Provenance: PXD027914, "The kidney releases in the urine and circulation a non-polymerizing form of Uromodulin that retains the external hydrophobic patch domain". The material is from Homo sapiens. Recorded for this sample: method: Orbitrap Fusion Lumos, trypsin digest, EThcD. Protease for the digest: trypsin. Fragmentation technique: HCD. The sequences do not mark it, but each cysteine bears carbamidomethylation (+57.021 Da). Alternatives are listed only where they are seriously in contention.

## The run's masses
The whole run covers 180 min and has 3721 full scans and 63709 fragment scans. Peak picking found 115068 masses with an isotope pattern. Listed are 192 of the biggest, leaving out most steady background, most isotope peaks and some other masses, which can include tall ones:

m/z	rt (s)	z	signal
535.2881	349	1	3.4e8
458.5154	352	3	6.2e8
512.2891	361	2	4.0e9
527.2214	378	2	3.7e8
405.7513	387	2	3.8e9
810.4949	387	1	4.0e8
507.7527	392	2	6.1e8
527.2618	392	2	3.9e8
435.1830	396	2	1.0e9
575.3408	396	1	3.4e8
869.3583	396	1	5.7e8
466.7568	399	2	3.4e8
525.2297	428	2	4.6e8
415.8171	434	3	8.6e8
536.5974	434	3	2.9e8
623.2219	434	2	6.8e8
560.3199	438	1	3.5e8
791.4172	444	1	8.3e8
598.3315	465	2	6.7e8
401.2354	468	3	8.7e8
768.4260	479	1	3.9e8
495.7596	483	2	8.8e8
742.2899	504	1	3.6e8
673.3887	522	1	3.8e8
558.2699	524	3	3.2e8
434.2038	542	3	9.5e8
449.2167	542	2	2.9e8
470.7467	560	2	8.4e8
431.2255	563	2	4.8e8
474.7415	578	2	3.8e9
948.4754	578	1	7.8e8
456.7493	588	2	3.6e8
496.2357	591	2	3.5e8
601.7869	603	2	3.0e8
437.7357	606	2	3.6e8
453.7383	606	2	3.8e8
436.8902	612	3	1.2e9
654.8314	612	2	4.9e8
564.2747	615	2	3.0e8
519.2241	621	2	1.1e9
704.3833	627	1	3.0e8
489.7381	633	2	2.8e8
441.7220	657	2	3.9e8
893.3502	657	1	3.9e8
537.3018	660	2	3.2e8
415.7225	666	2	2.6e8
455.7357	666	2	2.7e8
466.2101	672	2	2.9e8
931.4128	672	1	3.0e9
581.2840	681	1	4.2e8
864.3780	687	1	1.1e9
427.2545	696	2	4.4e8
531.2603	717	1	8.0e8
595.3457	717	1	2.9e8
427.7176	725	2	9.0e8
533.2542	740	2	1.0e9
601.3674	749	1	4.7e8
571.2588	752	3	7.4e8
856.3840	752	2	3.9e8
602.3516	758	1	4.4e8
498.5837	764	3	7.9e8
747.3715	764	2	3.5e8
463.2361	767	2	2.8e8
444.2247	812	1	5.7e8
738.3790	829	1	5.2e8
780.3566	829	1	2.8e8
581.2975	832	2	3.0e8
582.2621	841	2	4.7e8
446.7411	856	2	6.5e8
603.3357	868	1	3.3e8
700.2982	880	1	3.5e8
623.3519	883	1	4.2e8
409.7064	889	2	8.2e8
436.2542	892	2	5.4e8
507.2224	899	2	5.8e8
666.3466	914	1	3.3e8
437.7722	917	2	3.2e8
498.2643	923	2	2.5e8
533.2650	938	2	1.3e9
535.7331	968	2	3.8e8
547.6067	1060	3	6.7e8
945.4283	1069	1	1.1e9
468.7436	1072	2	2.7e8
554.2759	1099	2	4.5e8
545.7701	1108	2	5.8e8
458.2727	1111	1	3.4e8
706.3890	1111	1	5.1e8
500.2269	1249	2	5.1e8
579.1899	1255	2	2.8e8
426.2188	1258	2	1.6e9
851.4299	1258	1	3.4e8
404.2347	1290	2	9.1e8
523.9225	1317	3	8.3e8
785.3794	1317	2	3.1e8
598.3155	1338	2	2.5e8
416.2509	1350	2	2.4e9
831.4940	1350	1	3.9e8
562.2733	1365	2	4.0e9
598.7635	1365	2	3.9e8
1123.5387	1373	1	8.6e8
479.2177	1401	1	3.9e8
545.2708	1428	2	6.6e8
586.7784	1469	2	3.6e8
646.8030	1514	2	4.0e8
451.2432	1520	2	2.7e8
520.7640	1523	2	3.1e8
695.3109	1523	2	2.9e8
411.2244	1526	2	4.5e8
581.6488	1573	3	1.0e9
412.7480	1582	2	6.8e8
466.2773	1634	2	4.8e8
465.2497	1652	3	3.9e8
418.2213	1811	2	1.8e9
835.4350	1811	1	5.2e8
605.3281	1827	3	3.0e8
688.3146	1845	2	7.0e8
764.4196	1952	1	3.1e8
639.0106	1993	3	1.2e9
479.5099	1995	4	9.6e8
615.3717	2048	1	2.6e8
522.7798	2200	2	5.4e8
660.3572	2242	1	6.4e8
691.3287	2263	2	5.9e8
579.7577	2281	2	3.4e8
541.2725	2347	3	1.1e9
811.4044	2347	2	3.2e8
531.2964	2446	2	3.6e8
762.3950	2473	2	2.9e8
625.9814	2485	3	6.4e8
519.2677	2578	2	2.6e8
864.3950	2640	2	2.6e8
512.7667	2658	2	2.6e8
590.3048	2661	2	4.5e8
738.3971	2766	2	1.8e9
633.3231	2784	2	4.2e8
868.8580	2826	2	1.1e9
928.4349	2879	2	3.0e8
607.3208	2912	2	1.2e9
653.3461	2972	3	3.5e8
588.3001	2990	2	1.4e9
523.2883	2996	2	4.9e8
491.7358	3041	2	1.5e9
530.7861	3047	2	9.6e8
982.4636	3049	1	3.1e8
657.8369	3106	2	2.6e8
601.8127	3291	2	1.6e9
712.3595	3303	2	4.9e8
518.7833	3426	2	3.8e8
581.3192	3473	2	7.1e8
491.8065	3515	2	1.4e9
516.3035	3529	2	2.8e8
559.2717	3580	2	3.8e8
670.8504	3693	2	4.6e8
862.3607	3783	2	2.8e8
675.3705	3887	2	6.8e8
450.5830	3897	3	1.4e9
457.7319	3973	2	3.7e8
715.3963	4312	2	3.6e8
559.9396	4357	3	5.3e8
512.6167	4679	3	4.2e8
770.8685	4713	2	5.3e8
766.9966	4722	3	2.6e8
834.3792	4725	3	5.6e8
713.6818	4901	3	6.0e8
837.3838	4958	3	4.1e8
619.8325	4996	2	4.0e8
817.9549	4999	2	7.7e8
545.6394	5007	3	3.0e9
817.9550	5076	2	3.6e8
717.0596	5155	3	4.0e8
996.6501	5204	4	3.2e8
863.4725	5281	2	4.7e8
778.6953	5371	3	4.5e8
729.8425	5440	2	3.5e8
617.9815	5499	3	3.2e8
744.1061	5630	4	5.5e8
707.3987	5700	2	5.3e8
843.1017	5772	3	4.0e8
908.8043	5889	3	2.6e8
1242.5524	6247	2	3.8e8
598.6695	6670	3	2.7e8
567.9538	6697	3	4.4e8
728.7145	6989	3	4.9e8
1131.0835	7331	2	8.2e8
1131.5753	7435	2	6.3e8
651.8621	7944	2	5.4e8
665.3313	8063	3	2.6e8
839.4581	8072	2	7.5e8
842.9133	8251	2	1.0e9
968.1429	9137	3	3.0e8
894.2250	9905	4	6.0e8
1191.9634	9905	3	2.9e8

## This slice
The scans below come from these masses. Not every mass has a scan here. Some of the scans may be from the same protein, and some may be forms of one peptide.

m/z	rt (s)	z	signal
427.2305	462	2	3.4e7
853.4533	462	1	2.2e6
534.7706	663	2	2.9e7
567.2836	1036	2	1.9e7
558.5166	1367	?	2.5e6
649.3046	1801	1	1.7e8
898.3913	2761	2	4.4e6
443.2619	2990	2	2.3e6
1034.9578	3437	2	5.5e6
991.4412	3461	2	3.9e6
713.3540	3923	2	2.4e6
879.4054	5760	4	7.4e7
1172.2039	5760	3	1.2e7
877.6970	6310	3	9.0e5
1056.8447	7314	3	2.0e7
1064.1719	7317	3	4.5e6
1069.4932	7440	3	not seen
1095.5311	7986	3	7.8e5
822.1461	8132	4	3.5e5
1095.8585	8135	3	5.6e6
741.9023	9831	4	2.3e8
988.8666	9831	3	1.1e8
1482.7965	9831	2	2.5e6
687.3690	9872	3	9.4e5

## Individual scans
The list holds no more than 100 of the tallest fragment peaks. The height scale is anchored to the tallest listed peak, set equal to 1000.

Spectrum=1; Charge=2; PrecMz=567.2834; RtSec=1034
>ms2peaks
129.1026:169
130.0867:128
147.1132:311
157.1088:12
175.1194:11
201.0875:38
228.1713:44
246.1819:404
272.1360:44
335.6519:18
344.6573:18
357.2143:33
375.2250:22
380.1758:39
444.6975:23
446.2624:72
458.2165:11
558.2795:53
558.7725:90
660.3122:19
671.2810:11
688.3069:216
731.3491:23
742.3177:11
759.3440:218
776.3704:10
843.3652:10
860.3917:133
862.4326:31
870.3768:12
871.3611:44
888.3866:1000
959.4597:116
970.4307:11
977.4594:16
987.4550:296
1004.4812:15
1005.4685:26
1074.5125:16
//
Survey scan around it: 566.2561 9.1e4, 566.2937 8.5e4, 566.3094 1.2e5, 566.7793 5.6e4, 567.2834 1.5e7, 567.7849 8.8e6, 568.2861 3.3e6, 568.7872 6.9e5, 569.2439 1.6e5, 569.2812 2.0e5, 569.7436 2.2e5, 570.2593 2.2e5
Peak annotations:
147.1132	y1 +K
246.1819	y2 +V
375.2250	y3 +E
446.2624	y4 +A
862.4326	y7 +WTE
977.4594	y8 +N[Deamidated]
272.1360	b2 +RN[Deamidated]
458.2165	b3 +W
688.3069	b5 +TE
344.6573	b5^2+
759.3440	b6 +A
380.1758	b6^2+
888.3866	b7 +E
444.6975	b7^2+
987.4550	b8 +V
129.1026	y1-H2O
130.0867	y1-NH3
228.1713	y2-H2O
357.2143	y3-H2O
671.2810	b5-NH3
335.6519	b5-H2O^2+
742.3177	b6-NH3
870.3768	b7-H2O
871.3611	b7-NH3
970.4307	b8-NH3
660.3122	a5
731.3491	a6
860.3917	a7
959.4597	a8
558.2795	prec-H2O^2+
558.7725	prec-NH3^2+
201.0875	internal-EA
Assignment: RN[Deamidated]WTEAEVK (confidence 99%)
Protein: Dipeptidase 1 (DPEP1, P16444)

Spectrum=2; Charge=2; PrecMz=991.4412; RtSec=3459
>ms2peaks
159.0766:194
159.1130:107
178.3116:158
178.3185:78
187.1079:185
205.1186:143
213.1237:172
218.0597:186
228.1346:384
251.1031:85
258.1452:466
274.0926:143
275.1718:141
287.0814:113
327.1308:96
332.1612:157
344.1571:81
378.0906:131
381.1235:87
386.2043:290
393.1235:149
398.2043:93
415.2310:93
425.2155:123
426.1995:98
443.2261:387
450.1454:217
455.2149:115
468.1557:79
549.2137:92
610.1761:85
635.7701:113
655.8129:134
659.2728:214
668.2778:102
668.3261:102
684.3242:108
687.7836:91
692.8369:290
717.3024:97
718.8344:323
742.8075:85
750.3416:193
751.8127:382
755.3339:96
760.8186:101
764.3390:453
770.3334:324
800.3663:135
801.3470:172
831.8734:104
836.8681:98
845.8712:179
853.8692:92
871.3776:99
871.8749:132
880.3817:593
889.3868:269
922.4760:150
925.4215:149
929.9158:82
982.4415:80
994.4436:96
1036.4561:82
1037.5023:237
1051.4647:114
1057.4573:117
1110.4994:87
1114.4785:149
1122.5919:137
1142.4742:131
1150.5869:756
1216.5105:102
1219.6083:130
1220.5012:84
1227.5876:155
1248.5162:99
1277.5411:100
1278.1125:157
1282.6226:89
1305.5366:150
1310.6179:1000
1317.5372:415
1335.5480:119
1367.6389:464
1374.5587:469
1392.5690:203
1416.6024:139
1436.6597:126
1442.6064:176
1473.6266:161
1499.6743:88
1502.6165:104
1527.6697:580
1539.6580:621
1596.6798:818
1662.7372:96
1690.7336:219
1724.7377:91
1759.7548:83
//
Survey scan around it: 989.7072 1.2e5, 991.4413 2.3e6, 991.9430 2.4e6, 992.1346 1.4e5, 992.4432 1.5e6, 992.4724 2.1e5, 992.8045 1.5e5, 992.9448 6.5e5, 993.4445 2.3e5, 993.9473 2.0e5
Peak annotations:
205.1186	y2 +VS
455.2149	y4 +YS
1216.5105	y10
1442.6064	y12 +PE
1539.6580	y13 +P
770.3334	y13^2+
1596.6798	y14 +G
1724.7377	y15 +Q
159.0766	b2 +SA
258.1452	b3 +V
386.2043	b4 +Q
443.2261	b5 +G
922.4760	b9
1037.5023	b10 +D
1150.5869	b11 +L
1310.6179	b12 +C
655.8129	b12^2+
1367.6389	b13 +G
684.3242	b13^2+
1527.6697	b14 +C
764.3390	b14^2+
1690.7336	b15 +Y
845.8712	b15^2+
889.3868	b16^2+ +S
187.1079	y2-H2O
853.8692	y15-H2O^2+
425.2155	b5-H2O
426.1995	b5-NH3
755.3339	b14-H2O^2+
836.8681	b15-H2O^2+
1759.7548	b16-H2O
880.3817	b16-H2O^2+
929.9158	b17-H2O^2+
415.2310	a5
1122.5919	a11
1282.6226	a12
1499.6743	a14
1662.7372	a15
982.4415	prec-H2O^2+
218.0597	internal-CG
228.1346	internal-VQ
251.1031	internal-YS
378.0906	internal-CGC
381.1235	internal-GCY
468.1557	internal-GCYS
Assignment: SAVQGPPERDLCGCYSVS (confidence 99%)
Protein: Immunoglobulin heavy constant alpha 1 (IGHA1, P01876) (or a close relative)

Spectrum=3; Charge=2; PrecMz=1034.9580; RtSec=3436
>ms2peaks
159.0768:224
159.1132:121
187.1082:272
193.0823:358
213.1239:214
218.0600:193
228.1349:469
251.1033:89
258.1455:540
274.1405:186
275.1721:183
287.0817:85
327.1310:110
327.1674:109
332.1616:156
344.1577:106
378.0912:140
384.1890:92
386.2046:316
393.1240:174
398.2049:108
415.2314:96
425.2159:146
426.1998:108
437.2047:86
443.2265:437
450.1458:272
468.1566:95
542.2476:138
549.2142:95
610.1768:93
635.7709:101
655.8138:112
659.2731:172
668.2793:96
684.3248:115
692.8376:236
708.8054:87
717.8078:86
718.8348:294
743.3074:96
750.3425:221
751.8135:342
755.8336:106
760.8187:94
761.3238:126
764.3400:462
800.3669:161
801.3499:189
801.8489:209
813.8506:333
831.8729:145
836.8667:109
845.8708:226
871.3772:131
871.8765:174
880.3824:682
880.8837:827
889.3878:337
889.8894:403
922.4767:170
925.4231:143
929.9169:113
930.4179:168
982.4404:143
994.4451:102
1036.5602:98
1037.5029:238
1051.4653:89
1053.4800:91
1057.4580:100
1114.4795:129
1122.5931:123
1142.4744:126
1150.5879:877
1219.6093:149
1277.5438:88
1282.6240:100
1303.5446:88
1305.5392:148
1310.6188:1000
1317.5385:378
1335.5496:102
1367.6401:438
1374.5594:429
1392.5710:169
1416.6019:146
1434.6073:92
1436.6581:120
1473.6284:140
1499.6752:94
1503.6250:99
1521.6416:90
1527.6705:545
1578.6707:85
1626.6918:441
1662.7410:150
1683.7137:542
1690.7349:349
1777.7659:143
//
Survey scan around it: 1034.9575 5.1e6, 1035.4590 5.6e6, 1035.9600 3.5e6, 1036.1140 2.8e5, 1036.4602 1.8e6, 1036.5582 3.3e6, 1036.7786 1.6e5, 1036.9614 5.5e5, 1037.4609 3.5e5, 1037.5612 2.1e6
Against scan 2, the neutral mass is about 87.03 Da heavier. Recurring here: scan 2's b12^2+, b13, b13^2+, b14, b14^2+, b15, b15^2+ and b16^2+. Shifted by that mass, divided by the ion's charge: that scan's y4 to 542.2476 (y5 here), y10 to 1303.5446 (y11 here), y13 to 1626.6918 (y14 here), y13^2+ to 813.8506 (y14^2+ here), y14 to 1683.7137 (y15 here).
Peak annotations:
193.0823	y2 +SS
542.2476	y5 +YSV
1303.5446	y11
1626.6918	y14 +PPE
813.8506	y14^2+
1683.7137	y15 +G
159.0768	b2 +SA
258.1455	b3 +V
386.2046	b4 +Q
443.2265	b5 +G
922.4767	b9
1037.5029	b10 +D
1150.5879	b11 +L
1310.6188	b12 +C
655.8138	b12^2+
1367.6401	b13 +G
684.3248	b13^2+
1527.6705	b14 +C
764.3400	b14^2+
1690.7349	b15 +Y
845.8708	b15^2+
1777.7659	b16 +S
889.3878	b16^2+
982.4404	b18^2+ +VS
274.1405	y3-H2O
425.2159	b5-H2O
426.1998	b5-NH3
755.8336	b14-NH3^2+
836.8667	b15-H2O^2+
880.3824	b16-H2O^2+
929.9169	b17-H2O^2+
415.2314	a5
1122.5931	a11
1282.6240	a12
1499.6752	a14
1662.7410	a15
159.1132	internal-SV-CO
187.1082	internal-SV
218.0600	internal-CG
228.1349	internal-VQ
251.1033	internal-YS
378.0912	internal-CGC
437.2047	internal-YSVS
468.1566	internal-GCYS
880.8837	b16-H2O^2+ 13C
889.8894	b16^2+ 13C
930.4179	b17-H2O^2+ 13C
Assignment: SAVQGPPERDLCGCYSVSS (confidence 99%)
Protein: Immunoglobulin heavy constant alpha 1 (IGHA1, P01876) (or a close relative)

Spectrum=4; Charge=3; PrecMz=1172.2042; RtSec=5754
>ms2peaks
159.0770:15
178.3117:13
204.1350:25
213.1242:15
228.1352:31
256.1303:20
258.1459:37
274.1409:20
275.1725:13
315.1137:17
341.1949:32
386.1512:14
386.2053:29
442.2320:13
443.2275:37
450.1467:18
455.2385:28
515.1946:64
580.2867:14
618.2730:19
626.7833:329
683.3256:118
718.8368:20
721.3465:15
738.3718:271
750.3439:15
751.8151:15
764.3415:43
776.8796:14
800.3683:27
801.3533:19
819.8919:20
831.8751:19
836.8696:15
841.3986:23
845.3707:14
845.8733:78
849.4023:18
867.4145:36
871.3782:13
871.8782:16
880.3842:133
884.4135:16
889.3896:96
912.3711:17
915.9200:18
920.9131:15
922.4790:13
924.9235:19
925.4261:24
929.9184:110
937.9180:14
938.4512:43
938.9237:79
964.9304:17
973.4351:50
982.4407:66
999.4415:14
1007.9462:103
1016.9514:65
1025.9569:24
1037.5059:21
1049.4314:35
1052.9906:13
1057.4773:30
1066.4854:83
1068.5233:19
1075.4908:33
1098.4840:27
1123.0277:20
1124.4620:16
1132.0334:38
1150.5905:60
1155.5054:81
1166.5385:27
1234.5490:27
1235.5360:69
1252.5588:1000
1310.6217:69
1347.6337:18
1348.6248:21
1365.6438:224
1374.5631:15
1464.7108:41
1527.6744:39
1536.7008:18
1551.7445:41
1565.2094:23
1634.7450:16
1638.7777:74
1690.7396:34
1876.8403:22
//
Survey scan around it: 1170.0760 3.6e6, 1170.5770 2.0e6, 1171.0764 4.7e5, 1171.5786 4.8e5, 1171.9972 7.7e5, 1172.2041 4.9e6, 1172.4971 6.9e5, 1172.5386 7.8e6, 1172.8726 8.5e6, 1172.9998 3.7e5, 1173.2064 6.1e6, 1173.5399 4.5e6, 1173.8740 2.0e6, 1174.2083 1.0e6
Relative to scan 3, this peptide measures about 1445.69 Da heavier. Shared peaks include scan 3's b11, b12, b14, b14^2+, b15, b15^2+, b16^2+ and b18^2+. Moved by the same mass, divided by the ion's charge: scan 3's y2 to 1638.7777 (y15 here), y14^2+ to 1536.7008 (y27^2+ here).
Peak annotations:
204.1350	y2 +GK
341.1949	y3 +H
455.2385	y4 +N
738.3718	y6 +PW
867.4145	y7 +E
938.4512	y8 +A
1098.4840	y9 +C
1155.5054	y10 +G
1252.5588	y11 +P
626.7833	y11^2+
1365.6438	y12 +L
683.3256	y12^2+
1464.7108	y13 +V
1551.7445	y14 +S
1638.7777	y15 +S
819.8919	y15^2+
1536.7008	y27^2+
1565.2094	y28^2+ +G
159.0770	b2 +SA
258.1459	b3 +V
386.2053	b4 +Q
443.2275	b5 +G
922.4790	b9
1037.5059	b10 +D
1150.5905	b11 +L
1310.6217	b12 +C
1527.6744	b14 +GC
764.3415	b14^2+
1690.7396	b15 +Y
845.8733	b15^2+
889.3896	b16^2+ +S
1876.8403	b17 +V
938.9237	b17^2+
982.4407	b18^2+ +S
1025.9569	b19^2+ +S
1075.4908	b20^2+ +V
1132.0334	b21^2+ +L
721.3465	y6-NH3
849.4023	y7-H2O
1234.5490	y11-H2O
1235.5360	y11-NH3
618.2730	y11-NH3^2+
1347.6337	y12-H2O
1348.6248	y12-NH3
836.8696	b15-H2O^2+
880.3842	b16-H2O^2+
929.9184	b17-H2O^2+
973.4351	b18-H2O^2+
1016.9514	b19-H2O^2+
1066.4854	b20-H2O^2+
1123.0277	b21-H2O^2+
1166.5385	prec-NH3^3+
228.1352	internal-VQ
256.1303	internal-SVS-H2O
274.1409	internal-SVS
315.1137	internal-PGC
386.1512	internal-PGCA
515.1946	internal-PGCAE
Assignment: SAVQGPPERDLCGCYSVSSVLPGCAEPWNHGK (confidence 99%)
Protein: Immunoglobulin heavy constant alpha 1 (IGHA1, P01876)

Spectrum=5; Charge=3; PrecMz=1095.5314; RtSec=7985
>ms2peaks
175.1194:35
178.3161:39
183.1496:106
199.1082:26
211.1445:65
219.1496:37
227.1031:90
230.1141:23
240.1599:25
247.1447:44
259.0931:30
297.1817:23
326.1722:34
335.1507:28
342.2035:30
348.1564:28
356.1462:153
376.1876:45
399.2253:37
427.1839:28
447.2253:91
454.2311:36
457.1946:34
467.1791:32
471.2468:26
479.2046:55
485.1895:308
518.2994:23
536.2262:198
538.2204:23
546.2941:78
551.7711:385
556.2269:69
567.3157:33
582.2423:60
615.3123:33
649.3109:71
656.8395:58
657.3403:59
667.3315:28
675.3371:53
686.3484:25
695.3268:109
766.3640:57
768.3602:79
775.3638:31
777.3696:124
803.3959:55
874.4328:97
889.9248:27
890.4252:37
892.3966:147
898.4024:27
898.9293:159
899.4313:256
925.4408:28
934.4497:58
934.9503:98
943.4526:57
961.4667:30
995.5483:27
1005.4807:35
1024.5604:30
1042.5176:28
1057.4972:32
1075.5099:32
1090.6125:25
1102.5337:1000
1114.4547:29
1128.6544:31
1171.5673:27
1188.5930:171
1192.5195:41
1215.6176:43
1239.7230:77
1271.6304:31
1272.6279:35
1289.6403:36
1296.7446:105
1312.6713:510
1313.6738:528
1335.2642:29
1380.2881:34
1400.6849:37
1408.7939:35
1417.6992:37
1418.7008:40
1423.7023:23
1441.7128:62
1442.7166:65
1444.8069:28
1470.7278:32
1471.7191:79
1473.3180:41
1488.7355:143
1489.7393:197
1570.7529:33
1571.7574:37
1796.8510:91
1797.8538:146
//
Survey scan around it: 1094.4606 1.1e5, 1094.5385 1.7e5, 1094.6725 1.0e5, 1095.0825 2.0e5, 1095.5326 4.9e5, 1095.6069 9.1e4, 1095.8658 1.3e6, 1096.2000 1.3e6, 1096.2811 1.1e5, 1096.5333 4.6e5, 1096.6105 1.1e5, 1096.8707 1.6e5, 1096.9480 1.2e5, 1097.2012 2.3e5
Peak annotations:
175.1194	y1 +R
335.1507	y2 +C
479.2046	y4 +GS
536.2262	y5 +G
649.3109	y6 +L
777.3696	y7 +Q
892.3966	y8 +D
1005.4807	y9 +L
1102.5337	y10 +P
551.7711	y10^2+
1215.6176	y11 +I
1312.6713	y12 +P
656.8395	y12^2+
1441.7128	y13 +E
1570.7529	y14 +E
1796.8510	y16 +PE
898.9293	y16^2+
934.4497	y17^2+ +A
247.1447	b2 +VF
376.1876	b3 +E
447.2253	b4 +A
546.2941	b5 +V
675.3371	b6 +E
803.3959	b7 +Q
874.4328	b8 +A
961.4667	b9 +S
1075.5099	b10 +N
1188.5930	b11 +L
1289.6403	b12 +T
1417.6992	b13 +Q
1488.7355	b14 +A
1423.7023	y13-H2O
889.9248	y16-H2O^2+
890.4252	y16-NH3^2+
925.4408	y17-H2O^2+
943.4526	b9-H2O
1057.4972	b10-H2O
1171.5673	b11-NH3
1271.6304	b12-H2O
1400.6849	b13-NH3
1470.7278	b14-H2O
1471.7191	b14-NH3
219.1496	a2
518.2994	a5
183.1496	internal-PI-CO
199.1082	internal-PE-CO
211.1445	internal-PI
227.1031	internal-PE
230.1141	internal-TQ
259.0931	internal-EE
326.1722	internal-PLD
348.1564	internal-FEA
356.1462	internal-PEE
427.1839	internal-APEE
454.2311	internal-PLDQ
485.1895	internal-PEEE
567.3157	internal-PLDQL
582.2423	internal-PEEEP
695.3268	internal-PEEEPI
657.3403	y12^2+ 13C
899.4313	y16^2+ 13C
934.9503	y17^2+ 13C
1272.6279	b12-H2O 13C
1313.6738	y12 13C
1418.7008	b13 13C
1442.7166	y13 13C
1489.7393	b14 13C
1571.7574	y14 13C
1797.8538	y16 13C
Assignment: VFEAVEQASNLTQAPEEEPIPLDQLGGSCR (confidence 99%)
Protein: Dipeptidase 1 (DPEP1, P16444)

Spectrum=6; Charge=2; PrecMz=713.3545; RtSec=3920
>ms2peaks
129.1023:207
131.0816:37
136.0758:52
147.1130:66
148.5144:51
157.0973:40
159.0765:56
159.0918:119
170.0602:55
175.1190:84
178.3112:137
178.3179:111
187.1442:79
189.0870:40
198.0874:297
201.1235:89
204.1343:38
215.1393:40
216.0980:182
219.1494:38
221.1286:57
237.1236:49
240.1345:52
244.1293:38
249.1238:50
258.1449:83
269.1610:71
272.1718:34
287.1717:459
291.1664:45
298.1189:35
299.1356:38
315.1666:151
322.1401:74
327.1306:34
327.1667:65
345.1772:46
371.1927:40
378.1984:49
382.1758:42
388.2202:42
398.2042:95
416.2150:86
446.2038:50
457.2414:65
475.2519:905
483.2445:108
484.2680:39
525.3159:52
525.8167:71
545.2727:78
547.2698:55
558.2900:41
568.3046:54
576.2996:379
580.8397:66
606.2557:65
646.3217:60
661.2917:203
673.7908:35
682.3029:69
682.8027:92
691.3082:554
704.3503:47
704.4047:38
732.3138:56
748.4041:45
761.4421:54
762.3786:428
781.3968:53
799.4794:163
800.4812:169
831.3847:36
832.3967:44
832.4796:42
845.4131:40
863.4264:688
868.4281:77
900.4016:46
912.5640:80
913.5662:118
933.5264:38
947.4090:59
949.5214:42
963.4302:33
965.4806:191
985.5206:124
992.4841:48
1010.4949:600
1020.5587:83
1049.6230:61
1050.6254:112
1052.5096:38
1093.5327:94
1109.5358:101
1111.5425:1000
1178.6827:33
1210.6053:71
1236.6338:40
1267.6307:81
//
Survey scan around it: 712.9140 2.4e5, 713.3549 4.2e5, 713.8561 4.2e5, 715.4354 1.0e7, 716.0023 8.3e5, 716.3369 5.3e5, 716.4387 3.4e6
Peak annotations:
147.1130	y1 +K
204.1343	y2 +G
291.1664	y3 +S
378.1984	y4 +S
475.2519	y5 +P
576.2996	y6 +T
762.3786	y7 +W
863.4264	y8 +T
1010.4949	y9 +F
1111.5425	y10 +T
1210.6053	y11 +V
1267.6307	y12 +G
159.0765	b2 +AS
216.0980	b3 +G
315.1666	b4 +V
416.2150	b5 +T
129.1023	y1-H2O
457.2414	y5-H2O
558.2900	y6-H2O
845.4131	y8-H2O
992.4841	y9-H2O
1093.5327	y10-H2O
547.2698	y10-H2O^2+
198.0874	b3-H2O
398.2042	b5-H2O
545.2727	b6-H2O
646.3217	b7-H2O
832.3967	b8-H2O
131.0816	a2
287.1717	a4
388.2202	a5
704.3503	prec-H2O^2+
157.0973	internal-GV
201.1235	internal-VT
221.1286	internal-TF-CO
240.1345	internal-GVT-H2O
244.1293	internal-SGV
249.1238	internal-TF
258.1449	internal-GVT
345.1772	internal-SGVT
159.0918	imm(W)
Assignment: ASGVTFTWTPSSGK (confidence 99%)
Protein: Immunoglobulin heavy constant alpha 1 (IGHA1, P01876)

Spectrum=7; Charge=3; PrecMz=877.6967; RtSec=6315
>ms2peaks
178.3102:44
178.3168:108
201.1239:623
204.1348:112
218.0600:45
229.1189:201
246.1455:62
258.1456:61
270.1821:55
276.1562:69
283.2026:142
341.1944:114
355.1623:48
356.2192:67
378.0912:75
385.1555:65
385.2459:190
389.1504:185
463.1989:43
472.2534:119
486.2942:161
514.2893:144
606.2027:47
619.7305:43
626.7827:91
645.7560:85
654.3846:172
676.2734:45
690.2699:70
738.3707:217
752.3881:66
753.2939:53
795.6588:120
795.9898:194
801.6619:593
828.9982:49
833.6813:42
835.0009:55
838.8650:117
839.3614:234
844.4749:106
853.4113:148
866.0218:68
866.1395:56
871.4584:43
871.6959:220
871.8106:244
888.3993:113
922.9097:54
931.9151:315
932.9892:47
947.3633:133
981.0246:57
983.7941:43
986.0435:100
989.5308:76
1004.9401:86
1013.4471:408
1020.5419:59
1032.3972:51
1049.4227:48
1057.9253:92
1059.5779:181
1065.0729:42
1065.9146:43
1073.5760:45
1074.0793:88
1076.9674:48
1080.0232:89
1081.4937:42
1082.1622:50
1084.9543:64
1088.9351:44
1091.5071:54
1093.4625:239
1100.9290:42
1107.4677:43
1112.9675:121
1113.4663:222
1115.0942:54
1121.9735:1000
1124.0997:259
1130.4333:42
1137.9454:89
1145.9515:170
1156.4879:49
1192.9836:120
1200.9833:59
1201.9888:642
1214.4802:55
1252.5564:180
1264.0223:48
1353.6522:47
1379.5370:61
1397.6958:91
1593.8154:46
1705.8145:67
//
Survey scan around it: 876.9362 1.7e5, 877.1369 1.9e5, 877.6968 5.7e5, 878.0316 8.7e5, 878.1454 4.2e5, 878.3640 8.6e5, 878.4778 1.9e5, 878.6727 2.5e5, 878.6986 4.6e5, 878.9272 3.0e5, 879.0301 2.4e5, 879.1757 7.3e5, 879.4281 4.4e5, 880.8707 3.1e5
Peak annotations: -
Assignment: not identified

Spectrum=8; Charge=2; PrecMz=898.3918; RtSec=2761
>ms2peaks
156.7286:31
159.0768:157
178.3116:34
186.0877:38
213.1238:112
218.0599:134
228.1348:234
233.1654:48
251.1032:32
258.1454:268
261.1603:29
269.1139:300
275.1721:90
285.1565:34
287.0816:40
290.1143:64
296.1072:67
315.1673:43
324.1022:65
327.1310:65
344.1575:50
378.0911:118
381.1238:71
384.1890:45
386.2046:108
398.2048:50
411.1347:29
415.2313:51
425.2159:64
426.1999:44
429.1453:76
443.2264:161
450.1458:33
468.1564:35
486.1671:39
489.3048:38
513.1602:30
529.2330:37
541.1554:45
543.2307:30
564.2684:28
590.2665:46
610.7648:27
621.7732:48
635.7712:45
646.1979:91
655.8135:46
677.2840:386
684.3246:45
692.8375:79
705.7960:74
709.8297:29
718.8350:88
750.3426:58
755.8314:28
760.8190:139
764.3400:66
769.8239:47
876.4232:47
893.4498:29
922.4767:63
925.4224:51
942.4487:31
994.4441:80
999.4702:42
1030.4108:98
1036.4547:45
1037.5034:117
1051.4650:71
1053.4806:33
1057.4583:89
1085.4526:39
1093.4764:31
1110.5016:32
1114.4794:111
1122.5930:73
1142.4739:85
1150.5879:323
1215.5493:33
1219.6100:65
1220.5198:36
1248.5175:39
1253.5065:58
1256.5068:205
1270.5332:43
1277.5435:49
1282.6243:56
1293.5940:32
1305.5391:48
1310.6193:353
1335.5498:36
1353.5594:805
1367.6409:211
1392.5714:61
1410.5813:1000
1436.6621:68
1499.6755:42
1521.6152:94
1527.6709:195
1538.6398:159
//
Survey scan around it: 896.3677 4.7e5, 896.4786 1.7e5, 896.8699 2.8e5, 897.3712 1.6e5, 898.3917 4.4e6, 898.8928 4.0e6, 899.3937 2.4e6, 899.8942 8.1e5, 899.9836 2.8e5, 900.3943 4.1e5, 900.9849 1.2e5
Relative to scan 2, this peptide measures about 186.10 Da lighter. The peaks in common include that scan's b10, b11, b12, b12^2+, b13, b13^2+, b14 and b14^2+. Moved by the same mass, divided by the ion's charge: scan 2's y4 to 269.1139 (y2 here), y10 to 1030.4108 (y8 here), y12 to 1256.5068 (y10 here), y13 to 1353.5594 (y11 here), y13^2+ to 677.2840 (y11^2+ here).
Peak annotations:
269.1139	y2 +YS
429.1453	y3 +C
486.1671	y4 +G
646.1979	y5 +C
1030.4108	y8 +RDL
1256.5068	y10 +PE
1353.5594	y11 +P
677.2840	y11^2+
1410.5813	y12 +G
705.7960	y12^2+
1538.6398	y13 +Q
769.8239	y13^2+
159.0768	b2 +SA
258.1454	b3 +V
386.2046	b4 +Q
443.2264	b5 +G
922.4767	b9
1037.5034	b10 +D
1150.5879	b11 +L
1310.6193	b12 +C
655.8135	b12^2+
1367.6409	b13 +G
684.3246	b13^2+
1527.6709	b14 +C
764.3400	b14^2+
251.1032	y2-H2O
411.1347	y3-H2O
468.1564	y4-H2O
1335.5498	y11-H2O
1392.5714	y12-H2O
1521.6152	y13-NH3
760.8190	y13-H2O^2+
425.2159	b5-H2O
426.1999	b5-NH3
1293.5940	b12-NH3
755.8314	b14-NH3^2+
415.2313	a5
1122.5930	a11
1282.6243	a12
1499.6755	a14
186.0877	internal-QG
218.0599	internal-CG
228.1348	internal-VQ
285.1565	internal-VQG
296.1072	internal-CY-CO
324.1022	internal-CY
378.0911	internal-CGC
381.1238	internal-GCY
541.1554	internal-CGCY
Assignment: SAVQGPPERDLCGCYS (confidence 99%)
Protein: Immunoglobulin heavy constant alpha 1 (IGHA1, P01876) (or a close relative)

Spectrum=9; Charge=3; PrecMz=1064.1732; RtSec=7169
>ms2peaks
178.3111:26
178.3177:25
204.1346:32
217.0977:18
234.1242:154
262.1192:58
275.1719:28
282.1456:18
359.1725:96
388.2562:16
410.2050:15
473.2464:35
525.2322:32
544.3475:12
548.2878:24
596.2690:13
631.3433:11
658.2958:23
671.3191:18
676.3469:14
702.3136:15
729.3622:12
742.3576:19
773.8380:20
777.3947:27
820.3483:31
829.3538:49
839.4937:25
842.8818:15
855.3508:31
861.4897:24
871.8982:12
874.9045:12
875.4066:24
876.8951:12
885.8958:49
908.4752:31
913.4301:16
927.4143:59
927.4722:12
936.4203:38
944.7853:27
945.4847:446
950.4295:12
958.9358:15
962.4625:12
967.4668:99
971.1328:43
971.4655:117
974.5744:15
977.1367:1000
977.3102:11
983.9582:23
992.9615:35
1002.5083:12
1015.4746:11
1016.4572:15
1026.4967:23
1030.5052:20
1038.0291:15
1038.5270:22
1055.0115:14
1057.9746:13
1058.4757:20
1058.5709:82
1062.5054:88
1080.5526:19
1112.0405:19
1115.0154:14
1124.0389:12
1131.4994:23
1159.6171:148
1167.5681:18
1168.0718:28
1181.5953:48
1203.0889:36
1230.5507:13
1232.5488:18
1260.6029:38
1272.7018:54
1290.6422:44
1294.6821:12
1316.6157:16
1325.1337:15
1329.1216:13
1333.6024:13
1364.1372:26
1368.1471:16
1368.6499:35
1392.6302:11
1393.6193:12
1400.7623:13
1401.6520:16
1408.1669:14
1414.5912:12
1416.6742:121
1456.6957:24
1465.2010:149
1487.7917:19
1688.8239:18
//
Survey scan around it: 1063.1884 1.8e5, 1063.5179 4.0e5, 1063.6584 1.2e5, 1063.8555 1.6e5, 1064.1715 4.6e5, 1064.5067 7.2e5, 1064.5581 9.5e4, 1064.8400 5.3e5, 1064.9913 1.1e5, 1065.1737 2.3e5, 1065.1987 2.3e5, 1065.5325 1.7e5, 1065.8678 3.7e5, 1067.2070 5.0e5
Peak annotations:
204.1346	y2 +GK
275.1719	y3 +A
388.2562	y4 +L
548.2878	y5 +C
676.3469	y6 +Q
777.3947	y7 +T
945.4847	y9 +PA
473.2464	y9^2+
1058.5709	y10 +L
1159.6171	y11 +T
1272.7018	y12 +L
1400.7623	y13 +Q
1487.7917	y14 +S
1167.5681	y22^2+
1203.0889	y23^2+ +A
1260.6029	y24^2+ +D
1368.1471	y26^2+ +SQ
1416.6742	y27^2+ +P
944.7853	y27^3+
1465.2010	y28^2+ +P
977.1367	y28^3+
262.1192	b2 +NF
359.1725	b3 +P
671.3191	b6 +PSQ
1414.5912	b13
927.4722	y9-H2O
1408.1669	y27-NH3^2+
1456.6957	y28-NH3^2+
234.1242	a2
282.1456	internal-PPS
410.2050	internal-PPSQ
525.2322	internal-PPSQD
596.2690	internal-PPSQDA
1168.0718	y22^2+ 13C
1368.6499	y26^2+ 13C
Assignment: NFPPSQDASGDLYTTSSQLTLPATQCLAGK and a sodium ion in place of a proton (+21.982 Da), position not fixed by the fragments (confidence 90%)
Protein: Immunoglobulin heavy constant alpha 1 (IGHA1, P01876)

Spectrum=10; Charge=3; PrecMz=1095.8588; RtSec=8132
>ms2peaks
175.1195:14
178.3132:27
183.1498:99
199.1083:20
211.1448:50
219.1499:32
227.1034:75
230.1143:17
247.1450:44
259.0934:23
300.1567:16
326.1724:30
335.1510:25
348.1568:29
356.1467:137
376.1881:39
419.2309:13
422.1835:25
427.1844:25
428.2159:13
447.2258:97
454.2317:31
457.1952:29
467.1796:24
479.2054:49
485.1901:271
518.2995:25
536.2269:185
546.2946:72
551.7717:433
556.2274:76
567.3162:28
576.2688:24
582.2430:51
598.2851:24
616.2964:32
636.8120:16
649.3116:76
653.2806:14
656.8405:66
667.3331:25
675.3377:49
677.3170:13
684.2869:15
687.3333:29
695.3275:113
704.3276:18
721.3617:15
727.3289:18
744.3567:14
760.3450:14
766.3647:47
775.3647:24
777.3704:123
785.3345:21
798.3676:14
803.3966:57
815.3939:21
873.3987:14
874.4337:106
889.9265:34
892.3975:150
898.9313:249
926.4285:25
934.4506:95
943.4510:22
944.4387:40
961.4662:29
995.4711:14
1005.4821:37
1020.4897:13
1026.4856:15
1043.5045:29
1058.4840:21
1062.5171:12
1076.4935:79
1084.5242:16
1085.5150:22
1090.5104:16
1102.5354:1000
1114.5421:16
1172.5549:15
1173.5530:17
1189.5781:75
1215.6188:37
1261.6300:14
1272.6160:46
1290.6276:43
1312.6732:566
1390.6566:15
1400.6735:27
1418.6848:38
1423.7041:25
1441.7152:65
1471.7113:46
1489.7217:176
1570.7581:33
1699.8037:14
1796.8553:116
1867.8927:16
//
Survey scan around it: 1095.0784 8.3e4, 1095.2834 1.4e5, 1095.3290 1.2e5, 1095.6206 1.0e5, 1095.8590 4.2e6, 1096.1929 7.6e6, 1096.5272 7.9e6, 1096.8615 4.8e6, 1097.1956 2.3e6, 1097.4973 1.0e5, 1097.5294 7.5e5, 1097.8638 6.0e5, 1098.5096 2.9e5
Compared with scan 5, this peptide measures about 0.98 Da heavier. Shared peaks include that scan's y11, y12, y12^2+, y13, y14, y16, y16^2+ and y17^2+. Shifted by that mass: scan 5's b10 to 1076.4935, b11 to 1189.5781, b12 to 1290.6276, b13 to 1418.6848, b14 to 1489.7217.
Peak annotations:
175.1195	y1 +R
335.1510	y2 +C
422.1835	y3 +S
479.2054	y4 +G
536.2269	y5 +G
649.3116	y6 +L
777.3704	y7 +Q
892.3975	y8 +D
1005.4821	y9 +L
1102.5354	y10 +P
551.7717	y10^2+
1215.6188	y11 +I
1312.6732	y12 +P
656.8405	y12^2+
1441.7152	y13 +E
721.3617	y13^2+
1570.7581	y14 +E
1699.8037	y15 +E
1796.8553	y16 +P
898.9313	y16^2+
1867.8927	y17 +A
934.4506	y17^2+
247.1450	b2 +VF
376.1881	b3 +E
447.2258	b4 +A
546.2946	b5 +V
675.3377	b6 +E
803.3966	b7 +Q
874.4337	b8 +A
961.4662	b9 +S
1076.4935	b10 +N[Deamidated]
1189.5781	b11 +L
1290.6276	b12 +T
1418.6848	b13 +Q
1489.7217	b14 +A
760.3450	y7-NH3
1084.5242	y10-H2O
1085.5150	y10-NH3
1423.7041	y13-H2O
889.9265	y16-H2O^2+
943.4510	b9-H2O
944.4387	b9-NH3
1058.4840	b10-H2O
1172.5549	b11-NH3
1272.6160	b12-H2O
1400.6735	b13-H2O
1471.7113	b14-H2O
219.1499	a2
419.2309	a4
518.2995	a5
183.1498	internal-PI-CO
199.1083	internal-PE-CO
211.1448	internal-PI
227.1034	internal-PE
230.1143	internal-TQ
259.0934	internal-EE
300.1567	internal-EAV
326.1724	internal-PLD
348.1568	internal-FEA
356.1467	internal-PEE
427.1844	internal-APEE
428.2159	internal-AVEQ
454.2317	internal-PLDQ
485.1901	internal-PEEE
567.3162	internal-PLDQL
582.2430	internal-PEEEP
695.3275	internal-PEEEPI
1173.5530	b11-NH3 13C
Assignment: VFEAVEQASN[Deamidated]LTQAPEEEPIPLDQLGGSCR (confidence 99%)
Protein: Dipeptidase 1 (DPEP1, P16444)

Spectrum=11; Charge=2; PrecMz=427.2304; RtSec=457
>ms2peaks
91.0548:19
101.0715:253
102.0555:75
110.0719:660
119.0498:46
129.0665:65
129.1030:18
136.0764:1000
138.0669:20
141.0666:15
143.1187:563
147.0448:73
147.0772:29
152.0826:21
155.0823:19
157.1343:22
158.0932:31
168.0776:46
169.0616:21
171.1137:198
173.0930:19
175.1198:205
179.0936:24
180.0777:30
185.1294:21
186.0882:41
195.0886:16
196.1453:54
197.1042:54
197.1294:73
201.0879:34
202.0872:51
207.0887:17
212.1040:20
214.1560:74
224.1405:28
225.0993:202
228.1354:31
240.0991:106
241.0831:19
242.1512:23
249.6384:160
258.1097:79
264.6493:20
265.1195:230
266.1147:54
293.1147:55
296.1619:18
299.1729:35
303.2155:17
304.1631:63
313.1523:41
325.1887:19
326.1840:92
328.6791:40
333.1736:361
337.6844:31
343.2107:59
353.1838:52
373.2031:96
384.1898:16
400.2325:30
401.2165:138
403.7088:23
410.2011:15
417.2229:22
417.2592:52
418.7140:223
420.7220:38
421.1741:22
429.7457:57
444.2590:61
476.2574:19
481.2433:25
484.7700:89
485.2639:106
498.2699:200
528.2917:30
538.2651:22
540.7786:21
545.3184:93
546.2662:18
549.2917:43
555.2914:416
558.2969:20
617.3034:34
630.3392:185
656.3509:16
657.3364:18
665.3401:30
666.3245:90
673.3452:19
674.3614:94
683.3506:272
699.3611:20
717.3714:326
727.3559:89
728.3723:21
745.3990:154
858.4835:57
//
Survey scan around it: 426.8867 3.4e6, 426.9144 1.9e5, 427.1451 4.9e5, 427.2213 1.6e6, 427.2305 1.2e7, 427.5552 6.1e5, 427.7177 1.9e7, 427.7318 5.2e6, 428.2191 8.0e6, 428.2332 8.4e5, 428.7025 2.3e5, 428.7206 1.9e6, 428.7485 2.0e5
Peak annotations:
175.1198	y1 +R
304.1631	y2 +E
401.2165	y3 +P
498.2699	y4 +P
249.6384	y4^2+
555.2914	y5 +G
683.3506	y6 +Q
171.1137	b2 +AV
299.1729	b3 +Q
158.0932	y1-NH3
384.1898	y3-NH3
481.2433	y4-NH3
538.2651	y5-NH3
665.3401	y6-H2O
666.3245	y6-NH3
333.1736	y6-H2O^2+
143.1187	a2
418.7140	prec-NH3^2+
101.0715	imm(Q)
102.0555	imm(E)
Assignment: AVQGPPER (confidence 99%)
Protein: Immunoglobulin heavy constant alpha 1 (IGHA1, P01876) (or a close relative)

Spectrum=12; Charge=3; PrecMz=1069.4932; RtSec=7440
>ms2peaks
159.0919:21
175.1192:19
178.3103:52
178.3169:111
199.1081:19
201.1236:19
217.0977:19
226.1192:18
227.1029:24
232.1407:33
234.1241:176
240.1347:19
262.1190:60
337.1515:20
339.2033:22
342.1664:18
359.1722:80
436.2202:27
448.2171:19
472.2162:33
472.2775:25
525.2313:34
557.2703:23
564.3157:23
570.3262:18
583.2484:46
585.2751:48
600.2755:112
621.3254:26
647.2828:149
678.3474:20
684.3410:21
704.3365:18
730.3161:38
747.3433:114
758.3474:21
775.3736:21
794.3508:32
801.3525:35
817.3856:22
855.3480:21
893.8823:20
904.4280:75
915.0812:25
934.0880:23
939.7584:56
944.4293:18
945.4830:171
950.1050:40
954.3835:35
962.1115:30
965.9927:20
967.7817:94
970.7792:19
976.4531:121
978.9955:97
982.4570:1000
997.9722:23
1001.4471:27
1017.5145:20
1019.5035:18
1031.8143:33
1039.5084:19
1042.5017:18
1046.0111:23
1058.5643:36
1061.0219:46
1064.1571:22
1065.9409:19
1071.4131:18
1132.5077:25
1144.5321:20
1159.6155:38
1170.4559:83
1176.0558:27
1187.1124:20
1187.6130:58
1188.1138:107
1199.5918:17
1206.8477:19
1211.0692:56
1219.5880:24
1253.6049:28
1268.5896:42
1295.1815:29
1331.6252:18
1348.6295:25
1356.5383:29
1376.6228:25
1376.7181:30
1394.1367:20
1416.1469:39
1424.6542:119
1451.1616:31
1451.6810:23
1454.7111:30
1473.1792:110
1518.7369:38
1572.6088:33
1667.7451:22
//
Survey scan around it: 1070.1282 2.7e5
Peak annotations:
945.4830	y9
1058.5643	y10 +L
1159.6155	y11 +T
1211.0692	y23^2+
1268.5896	y24^2+ +D
1424.6542	y27^2+ +PSQ
950.1050	y27^3+
1473.1792	y28^2+ +P
982.4570	y28^3+
262.1190	b2 +NF
359.1722	b3 +P
1416.1469	y27-NH3^2+
234.1241	a2
Assignment: NFPPSQDASGDLYTTSSQLTLPATQCLAGK and a calcium ion in place of two protons (+37.947 Da), position not fixed by the fragments (confidence 40%) / something else (confidence 60%)
Protein: Immunoglobulin heavy constant alpha 1 (IGHA1, P01876), if the peptide is right

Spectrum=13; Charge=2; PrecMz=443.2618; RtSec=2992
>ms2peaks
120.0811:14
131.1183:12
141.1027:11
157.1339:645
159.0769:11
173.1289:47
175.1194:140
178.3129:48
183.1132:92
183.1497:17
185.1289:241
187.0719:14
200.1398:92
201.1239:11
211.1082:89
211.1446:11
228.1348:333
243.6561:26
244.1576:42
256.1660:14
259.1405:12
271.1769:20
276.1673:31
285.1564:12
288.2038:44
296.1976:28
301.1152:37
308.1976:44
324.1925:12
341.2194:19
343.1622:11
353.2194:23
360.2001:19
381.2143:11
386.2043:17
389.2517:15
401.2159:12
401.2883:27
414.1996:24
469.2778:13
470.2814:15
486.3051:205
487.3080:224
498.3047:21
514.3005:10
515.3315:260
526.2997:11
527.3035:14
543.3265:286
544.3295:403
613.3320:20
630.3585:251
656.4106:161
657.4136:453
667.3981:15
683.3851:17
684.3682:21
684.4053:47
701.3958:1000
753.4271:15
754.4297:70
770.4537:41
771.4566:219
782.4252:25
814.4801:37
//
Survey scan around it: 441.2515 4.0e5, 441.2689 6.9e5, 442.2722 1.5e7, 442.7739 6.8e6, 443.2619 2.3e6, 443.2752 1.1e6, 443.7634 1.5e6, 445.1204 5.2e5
Peak annotations:
175.1194	y1 +R
288.2038	y2 +L
401.2883	y3 +L
515.3315	y4 +N
630.3585	y5 +D
701.3958	y6 +A
814.4801	y7 +L
185.1289	b2 +AL
256.1660	b3 +A
271.1769	y2-NH3
498.3047	y4-NH3
613.3320	y5-NH3
683.3851	y6-H2O
684.3682	y6-NH3
157.1339	a2
159.0769	internal-AD-CO
187.0719	internal-AD
200.1398	internal-NL-CO
228.1348	internal-NL
301.1152	internal-ADN
341.2194	internal-NLL
343.1622	internal-DNL
414.1996	internal-LADN
Assignment: ALADNLLR (confidence 99%)
Protein: Dipeptidase 1 (DPEP1, P16444)

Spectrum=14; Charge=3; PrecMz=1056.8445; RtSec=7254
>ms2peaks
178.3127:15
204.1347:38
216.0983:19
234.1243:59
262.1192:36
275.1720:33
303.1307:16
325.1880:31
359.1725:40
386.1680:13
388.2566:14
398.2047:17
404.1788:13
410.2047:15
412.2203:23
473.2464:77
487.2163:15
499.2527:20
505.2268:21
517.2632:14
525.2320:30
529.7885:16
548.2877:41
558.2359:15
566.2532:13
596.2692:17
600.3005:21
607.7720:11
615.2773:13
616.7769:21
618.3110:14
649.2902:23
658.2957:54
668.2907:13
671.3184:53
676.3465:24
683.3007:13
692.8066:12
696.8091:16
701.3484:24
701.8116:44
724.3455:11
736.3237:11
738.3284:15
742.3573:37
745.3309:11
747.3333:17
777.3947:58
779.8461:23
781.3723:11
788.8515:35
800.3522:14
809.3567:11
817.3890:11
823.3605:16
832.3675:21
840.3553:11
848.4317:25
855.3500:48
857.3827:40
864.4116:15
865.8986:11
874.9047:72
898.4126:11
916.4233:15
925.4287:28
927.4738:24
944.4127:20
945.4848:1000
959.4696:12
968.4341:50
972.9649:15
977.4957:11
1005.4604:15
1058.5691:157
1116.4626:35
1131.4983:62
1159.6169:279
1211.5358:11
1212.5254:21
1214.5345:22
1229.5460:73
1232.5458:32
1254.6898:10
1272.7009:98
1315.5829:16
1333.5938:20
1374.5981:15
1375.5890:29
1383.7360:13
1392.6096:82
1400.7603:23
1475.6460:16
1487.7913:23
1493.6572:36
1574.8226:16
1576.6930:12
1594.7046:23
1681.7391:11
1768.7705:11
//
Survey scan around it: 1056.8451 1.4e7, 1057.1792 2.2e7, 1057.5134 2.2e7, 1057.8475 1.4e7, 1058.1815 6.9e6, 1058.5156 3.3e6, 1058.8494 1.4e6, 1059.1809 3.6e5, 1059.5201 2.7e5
Compared with scan 9, the neutral mass is about 21.99 Da lighter. Recurring here: that scan's y7, y9, y9^2+, y10, y11, y12, y13 and y14. Shifted by that mass: scan 9's b13 to 1392.6096.
Peak annotations:
204.1347	y2 +GK
275.1720	y3 +A
388.2566	y4 +L
548.2877	y5 +C
676.3465	y6 +Q
777.3947	y7 +T
848.4317	y8 +A
945.4848	y9 +P
473.2464	y9^2+
1058.5691	y10 +L
529.7885	y10^2+
1159.6169	y11 +T
1272.7009	y12 +L
1400.7603	y13 +Q
1487.7913	y14 +S
1574.8226	y15 +S
262.1192	b2 +NF
359.1725	b3 +P
671.3184	b6 +PSQ
857.3827	b8 +DA
944.4127	b9 +S
1116.4626	b11 +GD
1229.5460	b12 +L
1392.6096	b13 +Y
1493.6572	b14 +T
1594.7046	b15 +T
1681.7391	b16 +S
1768.7705	b17 +S
927.4738	y9-H2O
1254.6898	y12-H2O
1383.7360	y13-NH3
840.3553	b8-NH3
1211.5358	b12-H2O
1212.5254	b12-NH3
1374.5981	b13-H2O
1375.5890	b13-NH3
1475.6460	b14-H2O
1576.6930	b15-H2O
234.1243	a2
916.4233	a9
216.0983	internal-SQ
303.1307	internal-SSQ
398.2047	internal-PATQ
404.1788	internal-TSSQ
410.2047	internal-PPSQ
525.2320	internal-PPSQD
558.2359	internal-PATQC
596.2692	internal-PPSQDA
Assignment: NFPPSQDASGDLYTTSSQLTLPATQCLAGK (confidence 98%)
Protein: Immunoglobulin heavy constant alpha 1 (IGHA1, P01876)

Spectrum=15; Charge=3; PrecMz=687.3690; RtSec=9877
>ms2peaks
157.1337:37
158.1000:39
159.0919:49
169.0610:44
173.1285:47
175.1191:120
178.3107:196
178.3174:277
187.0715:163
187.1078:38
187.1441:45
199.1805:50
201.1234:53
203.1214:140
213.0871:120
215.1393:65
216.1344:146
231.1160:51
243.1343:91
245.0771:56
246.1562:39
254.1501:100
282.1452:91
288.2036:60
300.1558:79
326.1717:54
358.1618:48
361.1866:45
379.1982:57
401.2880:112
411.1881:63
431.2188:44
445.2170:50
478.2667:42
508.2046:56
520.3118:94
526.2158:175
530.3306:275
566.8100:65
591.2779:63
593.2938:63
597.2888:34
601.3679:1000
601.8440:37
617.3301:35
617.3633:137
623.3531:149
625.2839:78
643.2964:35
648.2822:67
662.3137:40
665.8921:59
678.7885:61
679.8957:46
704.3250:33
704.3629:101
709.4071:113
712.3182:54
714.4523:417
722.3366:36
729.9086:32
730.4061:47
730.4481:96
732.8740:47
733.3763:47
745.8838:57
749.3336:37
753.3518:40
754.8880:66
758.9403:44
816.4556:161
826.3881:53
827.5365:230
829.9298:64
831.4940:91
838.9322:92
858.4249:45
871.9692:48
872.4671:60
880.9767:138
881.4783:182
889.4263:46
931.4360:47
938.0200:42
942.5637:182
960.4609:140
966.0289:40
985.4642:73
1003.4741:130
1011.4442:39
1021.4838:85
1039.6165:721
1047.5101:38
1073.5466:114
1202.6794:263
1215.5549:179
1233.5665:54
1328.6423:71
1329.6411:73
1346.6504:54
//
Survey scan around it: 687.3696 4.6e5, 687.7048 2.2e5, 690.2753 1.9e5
Peak annotations:
175.1191	y1 +R
288.2036	y2 +L
401.2880	y3 +L
530.3306	y4 +E
601.3679	y5 +A
714.4523	y6 +I
827.5365	y7 +L
942.5637	y8 +D
1039.6165	y9 +P
520.3118	y9^2+
1202.6794	y10 +Y
601.8440	y10^2+
665.8921	y11^2+ +K
709.4071	y12^2+ +S
758.9403	y13^2+ +V
816.4556	y14^2+ +D
880.9767	y15^2+ +E
966.0289	y17^2+ +GL
187.0715	b2 +EG
300.1558	b3 +L
643.2964	b6 +EDV
858.4249	b8 +SK
1021.4838	b9 +Y
1233.5665	b11 +PD
1346.6504	b12 +L
871.9692	y15-H2O^2+
872.4671	y15-NH3^2+
169.0610	b2-H2O
282.1452	b3-H2O
411.1881	b4-H2O
526.2158	b5-H2O
625.2839	b6-H2O
712.3182	b7-H2O
1003.4741	b9-H2O
1215.5549	b11-H2O
1328.6423	b12-H2O
187.1078	internal-VS
213.0871	internal-PD
215.1393	internal-LE-CO
216.1344	internal-SK
243.1343	internal-LE
245.0771	internal-ED
326.1717	internal-PDL
358.1618	internal-LED
361.1866	internal-SKY-H2O
379.1982	internal-SKY
478.2667	internal-VSKY
881.4783	y15^2+ 13C
1329.6411	b12-H2O 13C
Assignment: EGLEDVSKYPDLIAELLR (confidence 99%)
Protein: Dipeptidase 1 (DPEP1, P16444)

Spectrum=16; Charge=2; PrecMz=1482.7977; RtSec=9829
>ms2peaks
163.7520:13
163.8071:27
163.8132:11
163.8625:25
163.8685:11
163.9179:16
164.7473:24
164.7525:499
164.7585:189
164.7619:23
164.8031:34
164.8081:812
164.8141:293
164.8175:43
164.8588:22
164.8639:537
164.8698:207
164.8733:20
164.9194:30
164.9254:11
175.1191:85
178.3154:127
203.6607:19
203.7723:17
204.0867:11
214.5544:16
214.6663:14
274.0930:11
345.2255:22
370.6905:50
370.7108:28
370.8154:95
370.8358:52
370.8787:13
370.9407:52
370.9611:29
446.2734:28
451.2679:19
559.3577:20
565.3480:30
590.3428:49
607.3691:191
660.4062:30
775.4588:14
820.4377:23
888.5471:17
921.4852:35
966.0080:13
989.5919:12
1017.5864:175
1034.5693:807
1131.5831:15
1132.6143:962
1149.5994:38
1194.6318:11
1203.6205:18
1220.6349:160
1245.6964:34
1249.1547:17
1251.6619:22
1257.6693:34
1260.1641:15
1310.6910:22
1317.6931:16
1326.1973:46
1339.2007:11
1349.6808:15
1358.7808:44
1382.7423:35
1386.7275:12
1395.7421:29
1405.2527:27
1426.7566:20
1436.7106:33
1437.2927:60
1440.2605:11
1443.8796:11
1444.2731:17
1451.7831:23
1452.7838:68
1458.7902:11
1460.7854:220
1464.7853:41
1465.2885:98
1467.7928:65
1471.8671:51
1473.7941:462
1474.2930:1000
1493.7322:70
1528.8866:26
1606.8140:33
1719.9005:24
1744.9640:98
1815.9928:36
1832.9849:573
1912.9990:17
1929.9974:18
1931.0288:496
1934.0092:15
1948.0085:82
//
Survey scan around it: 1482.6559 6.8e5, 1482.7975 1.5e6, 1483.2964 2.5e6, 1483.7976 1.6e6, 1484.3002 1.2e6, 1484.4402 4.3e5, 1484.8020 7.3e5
Peak annotations:
175.1191	y1 +R
345.2255	y3 +GL
446.2734	y4 +T
559.3577	y5 +L
660.4062	y6 +T
820.4377	y7 +C
921.4852	y8 +T
1034.5693	y9 +L
1149.5994	y10 +N[Deamidated]
1220.6349	y11 +A
1349.6808	y12 +E
1436.7106	y13 +S
1493.7322	y14 +G
1606.8140	y15 +L
1719.9005	y16 +L
1832.9849	y17 +L
1948.0085	y18 +D
1257.6693	y23^2+
1326.1973	y24^2+ +H
1382.7423	y25^2+ +L
451.2679	b4
607.3691	b5 +R
775.4588	b7 +PA
888.5471	b8 +L
1017.5864	b9 +E
1132.6143	b10 +D
1245.6964	b11 +L
1358.7808	b12 +L
1471.8671	b13 +L
1528.8866	b14 +G
1744.9640	b16 +SE
1815.9928	b17 +A
1931.0288	b18 +N[Deamidated]
1203.6205	b22^2+
1260.1641	b23^2+ +L
1310.6910	b24^2+ +T
1339.2007	b25^2+ +G
1395.7421	b26^2+ +L
1131.5831	y10-H2O
1929.9974	y18-H2O
1249.1547	y23-NH3^2+
1317.6931	y24-NH3^2+
590.3428	b5-NH3
1251.6619	b23-NH3^2+
1386.7275	b26-H2O^2+
989.5919	a9
1443.8796	a13
1473.7941	prec-H2O^2+
1474.2930	prec-NH3^2+
Assignment: LSLHRPALEDLLLGSEAN[Deamidated]LTCTLTGLR (confidence 99%)
Protein: Immunoglobulin heavy constant alpha 1 (IGHA1, P01876) (or a close relative)

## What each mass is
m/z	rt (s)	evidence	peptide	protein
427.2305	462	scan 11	AVQGPPER	IGHA1 (or a close relative)
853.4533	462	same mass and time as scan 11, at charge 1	AVQGPPER	IGHA1 (or a close relative)
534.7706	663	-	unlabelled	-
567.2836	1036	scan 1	RN[Deamidated]WTEAEVK	DPEP1
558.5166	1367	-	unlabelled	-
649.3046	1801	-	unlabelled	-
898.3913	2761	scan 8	SAVQGPPERDLCGCYS	IGHA1 (or a close relative)
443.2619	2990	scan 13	ALADNLLR	DPEP1
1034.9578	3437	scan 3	SAVQGPPERDLCGCYSVSS	IGHA1 (or a close relative)
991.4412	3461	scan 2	SAVQGPPERDLCGCYSVS	IGHA1 (or a close relative)
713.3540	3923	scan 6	ASGVTFTWTPSSGK	IGHA1
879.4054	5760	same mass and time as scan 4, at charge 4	SAVQGPPERDLCGCYSVSSVLPGCAEPWNHGK	IGHA1
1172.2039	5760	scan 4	SAVQGPPERDLCGCYSVSSVLPGCAEPWNHGK	IGHA1
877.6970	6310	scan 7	unlabelled	-
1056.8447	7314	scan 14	NFPPSQDASGDLYTTSSQLTLPATQCLAGK	IGHA1
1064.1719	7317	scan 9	NFPPSQDASGDLYTTSSQLTLPATQCLAGK plus a sodium ion in place of a proton (+21.982 Da), site not determined	IGHA1
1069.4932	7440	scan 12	NFPPSQDASGDLYTTSSQLTLPATQCLAGK with a calcium ion in place of two protons (+37.947 Da) (unlocalised) (only a guess)	IGHA1, if the peptide is right
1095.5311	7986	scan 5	VFEAVEQASNLTQAPEEEPIPLDQLGGSCR	DPEP1
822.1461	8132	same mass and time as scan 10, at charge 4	VFEAVEQASN[Deamidated]LTQAPEEEPIPLDQLGGSCR	DPEP1
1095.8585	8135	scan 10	VFEAVEQASN[Deamidated]LTQAPEEEPIPLDQLGGSCR	DPEP1
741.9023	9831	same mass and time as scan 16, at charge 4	LSLHRPALEDLLLGSEAN[Deamidated]LTCTLTGLR	IGHA1 (or a close relative)
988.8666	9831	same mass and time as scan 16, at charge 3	LSLHRPALEDLLLGSEAN[Deamidated]LTCTLTGLR	IGHA1 (or a close relative)
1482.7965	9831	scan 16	LSLHRPALEDLLLGSEAN[Deamidated]LTCTLTGLR	IGHA1 (or a close relative)
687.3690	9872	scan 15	EGLEDVSKYPDLIAELLR	DPEP1

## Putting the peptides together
- Scans 1, 5, 10, 13 and 15: 4 peptides of Dipeptidase 1 (DPEP1, P16444). These scans cover residues 313-339 and 341-378 of its 411 residues.
- Scans 2, 3, 4, 6, 8, 9, 11, 14 and 16: 8 peptides of Immunoglobulin heavy constant alpha 1 (IGHA1, P01876). These scans cover residues 52-81, 127-153 and 155-200 of its 398 residues. 5 of the peptides could also come from a close relative. Scan 12 may belong here too.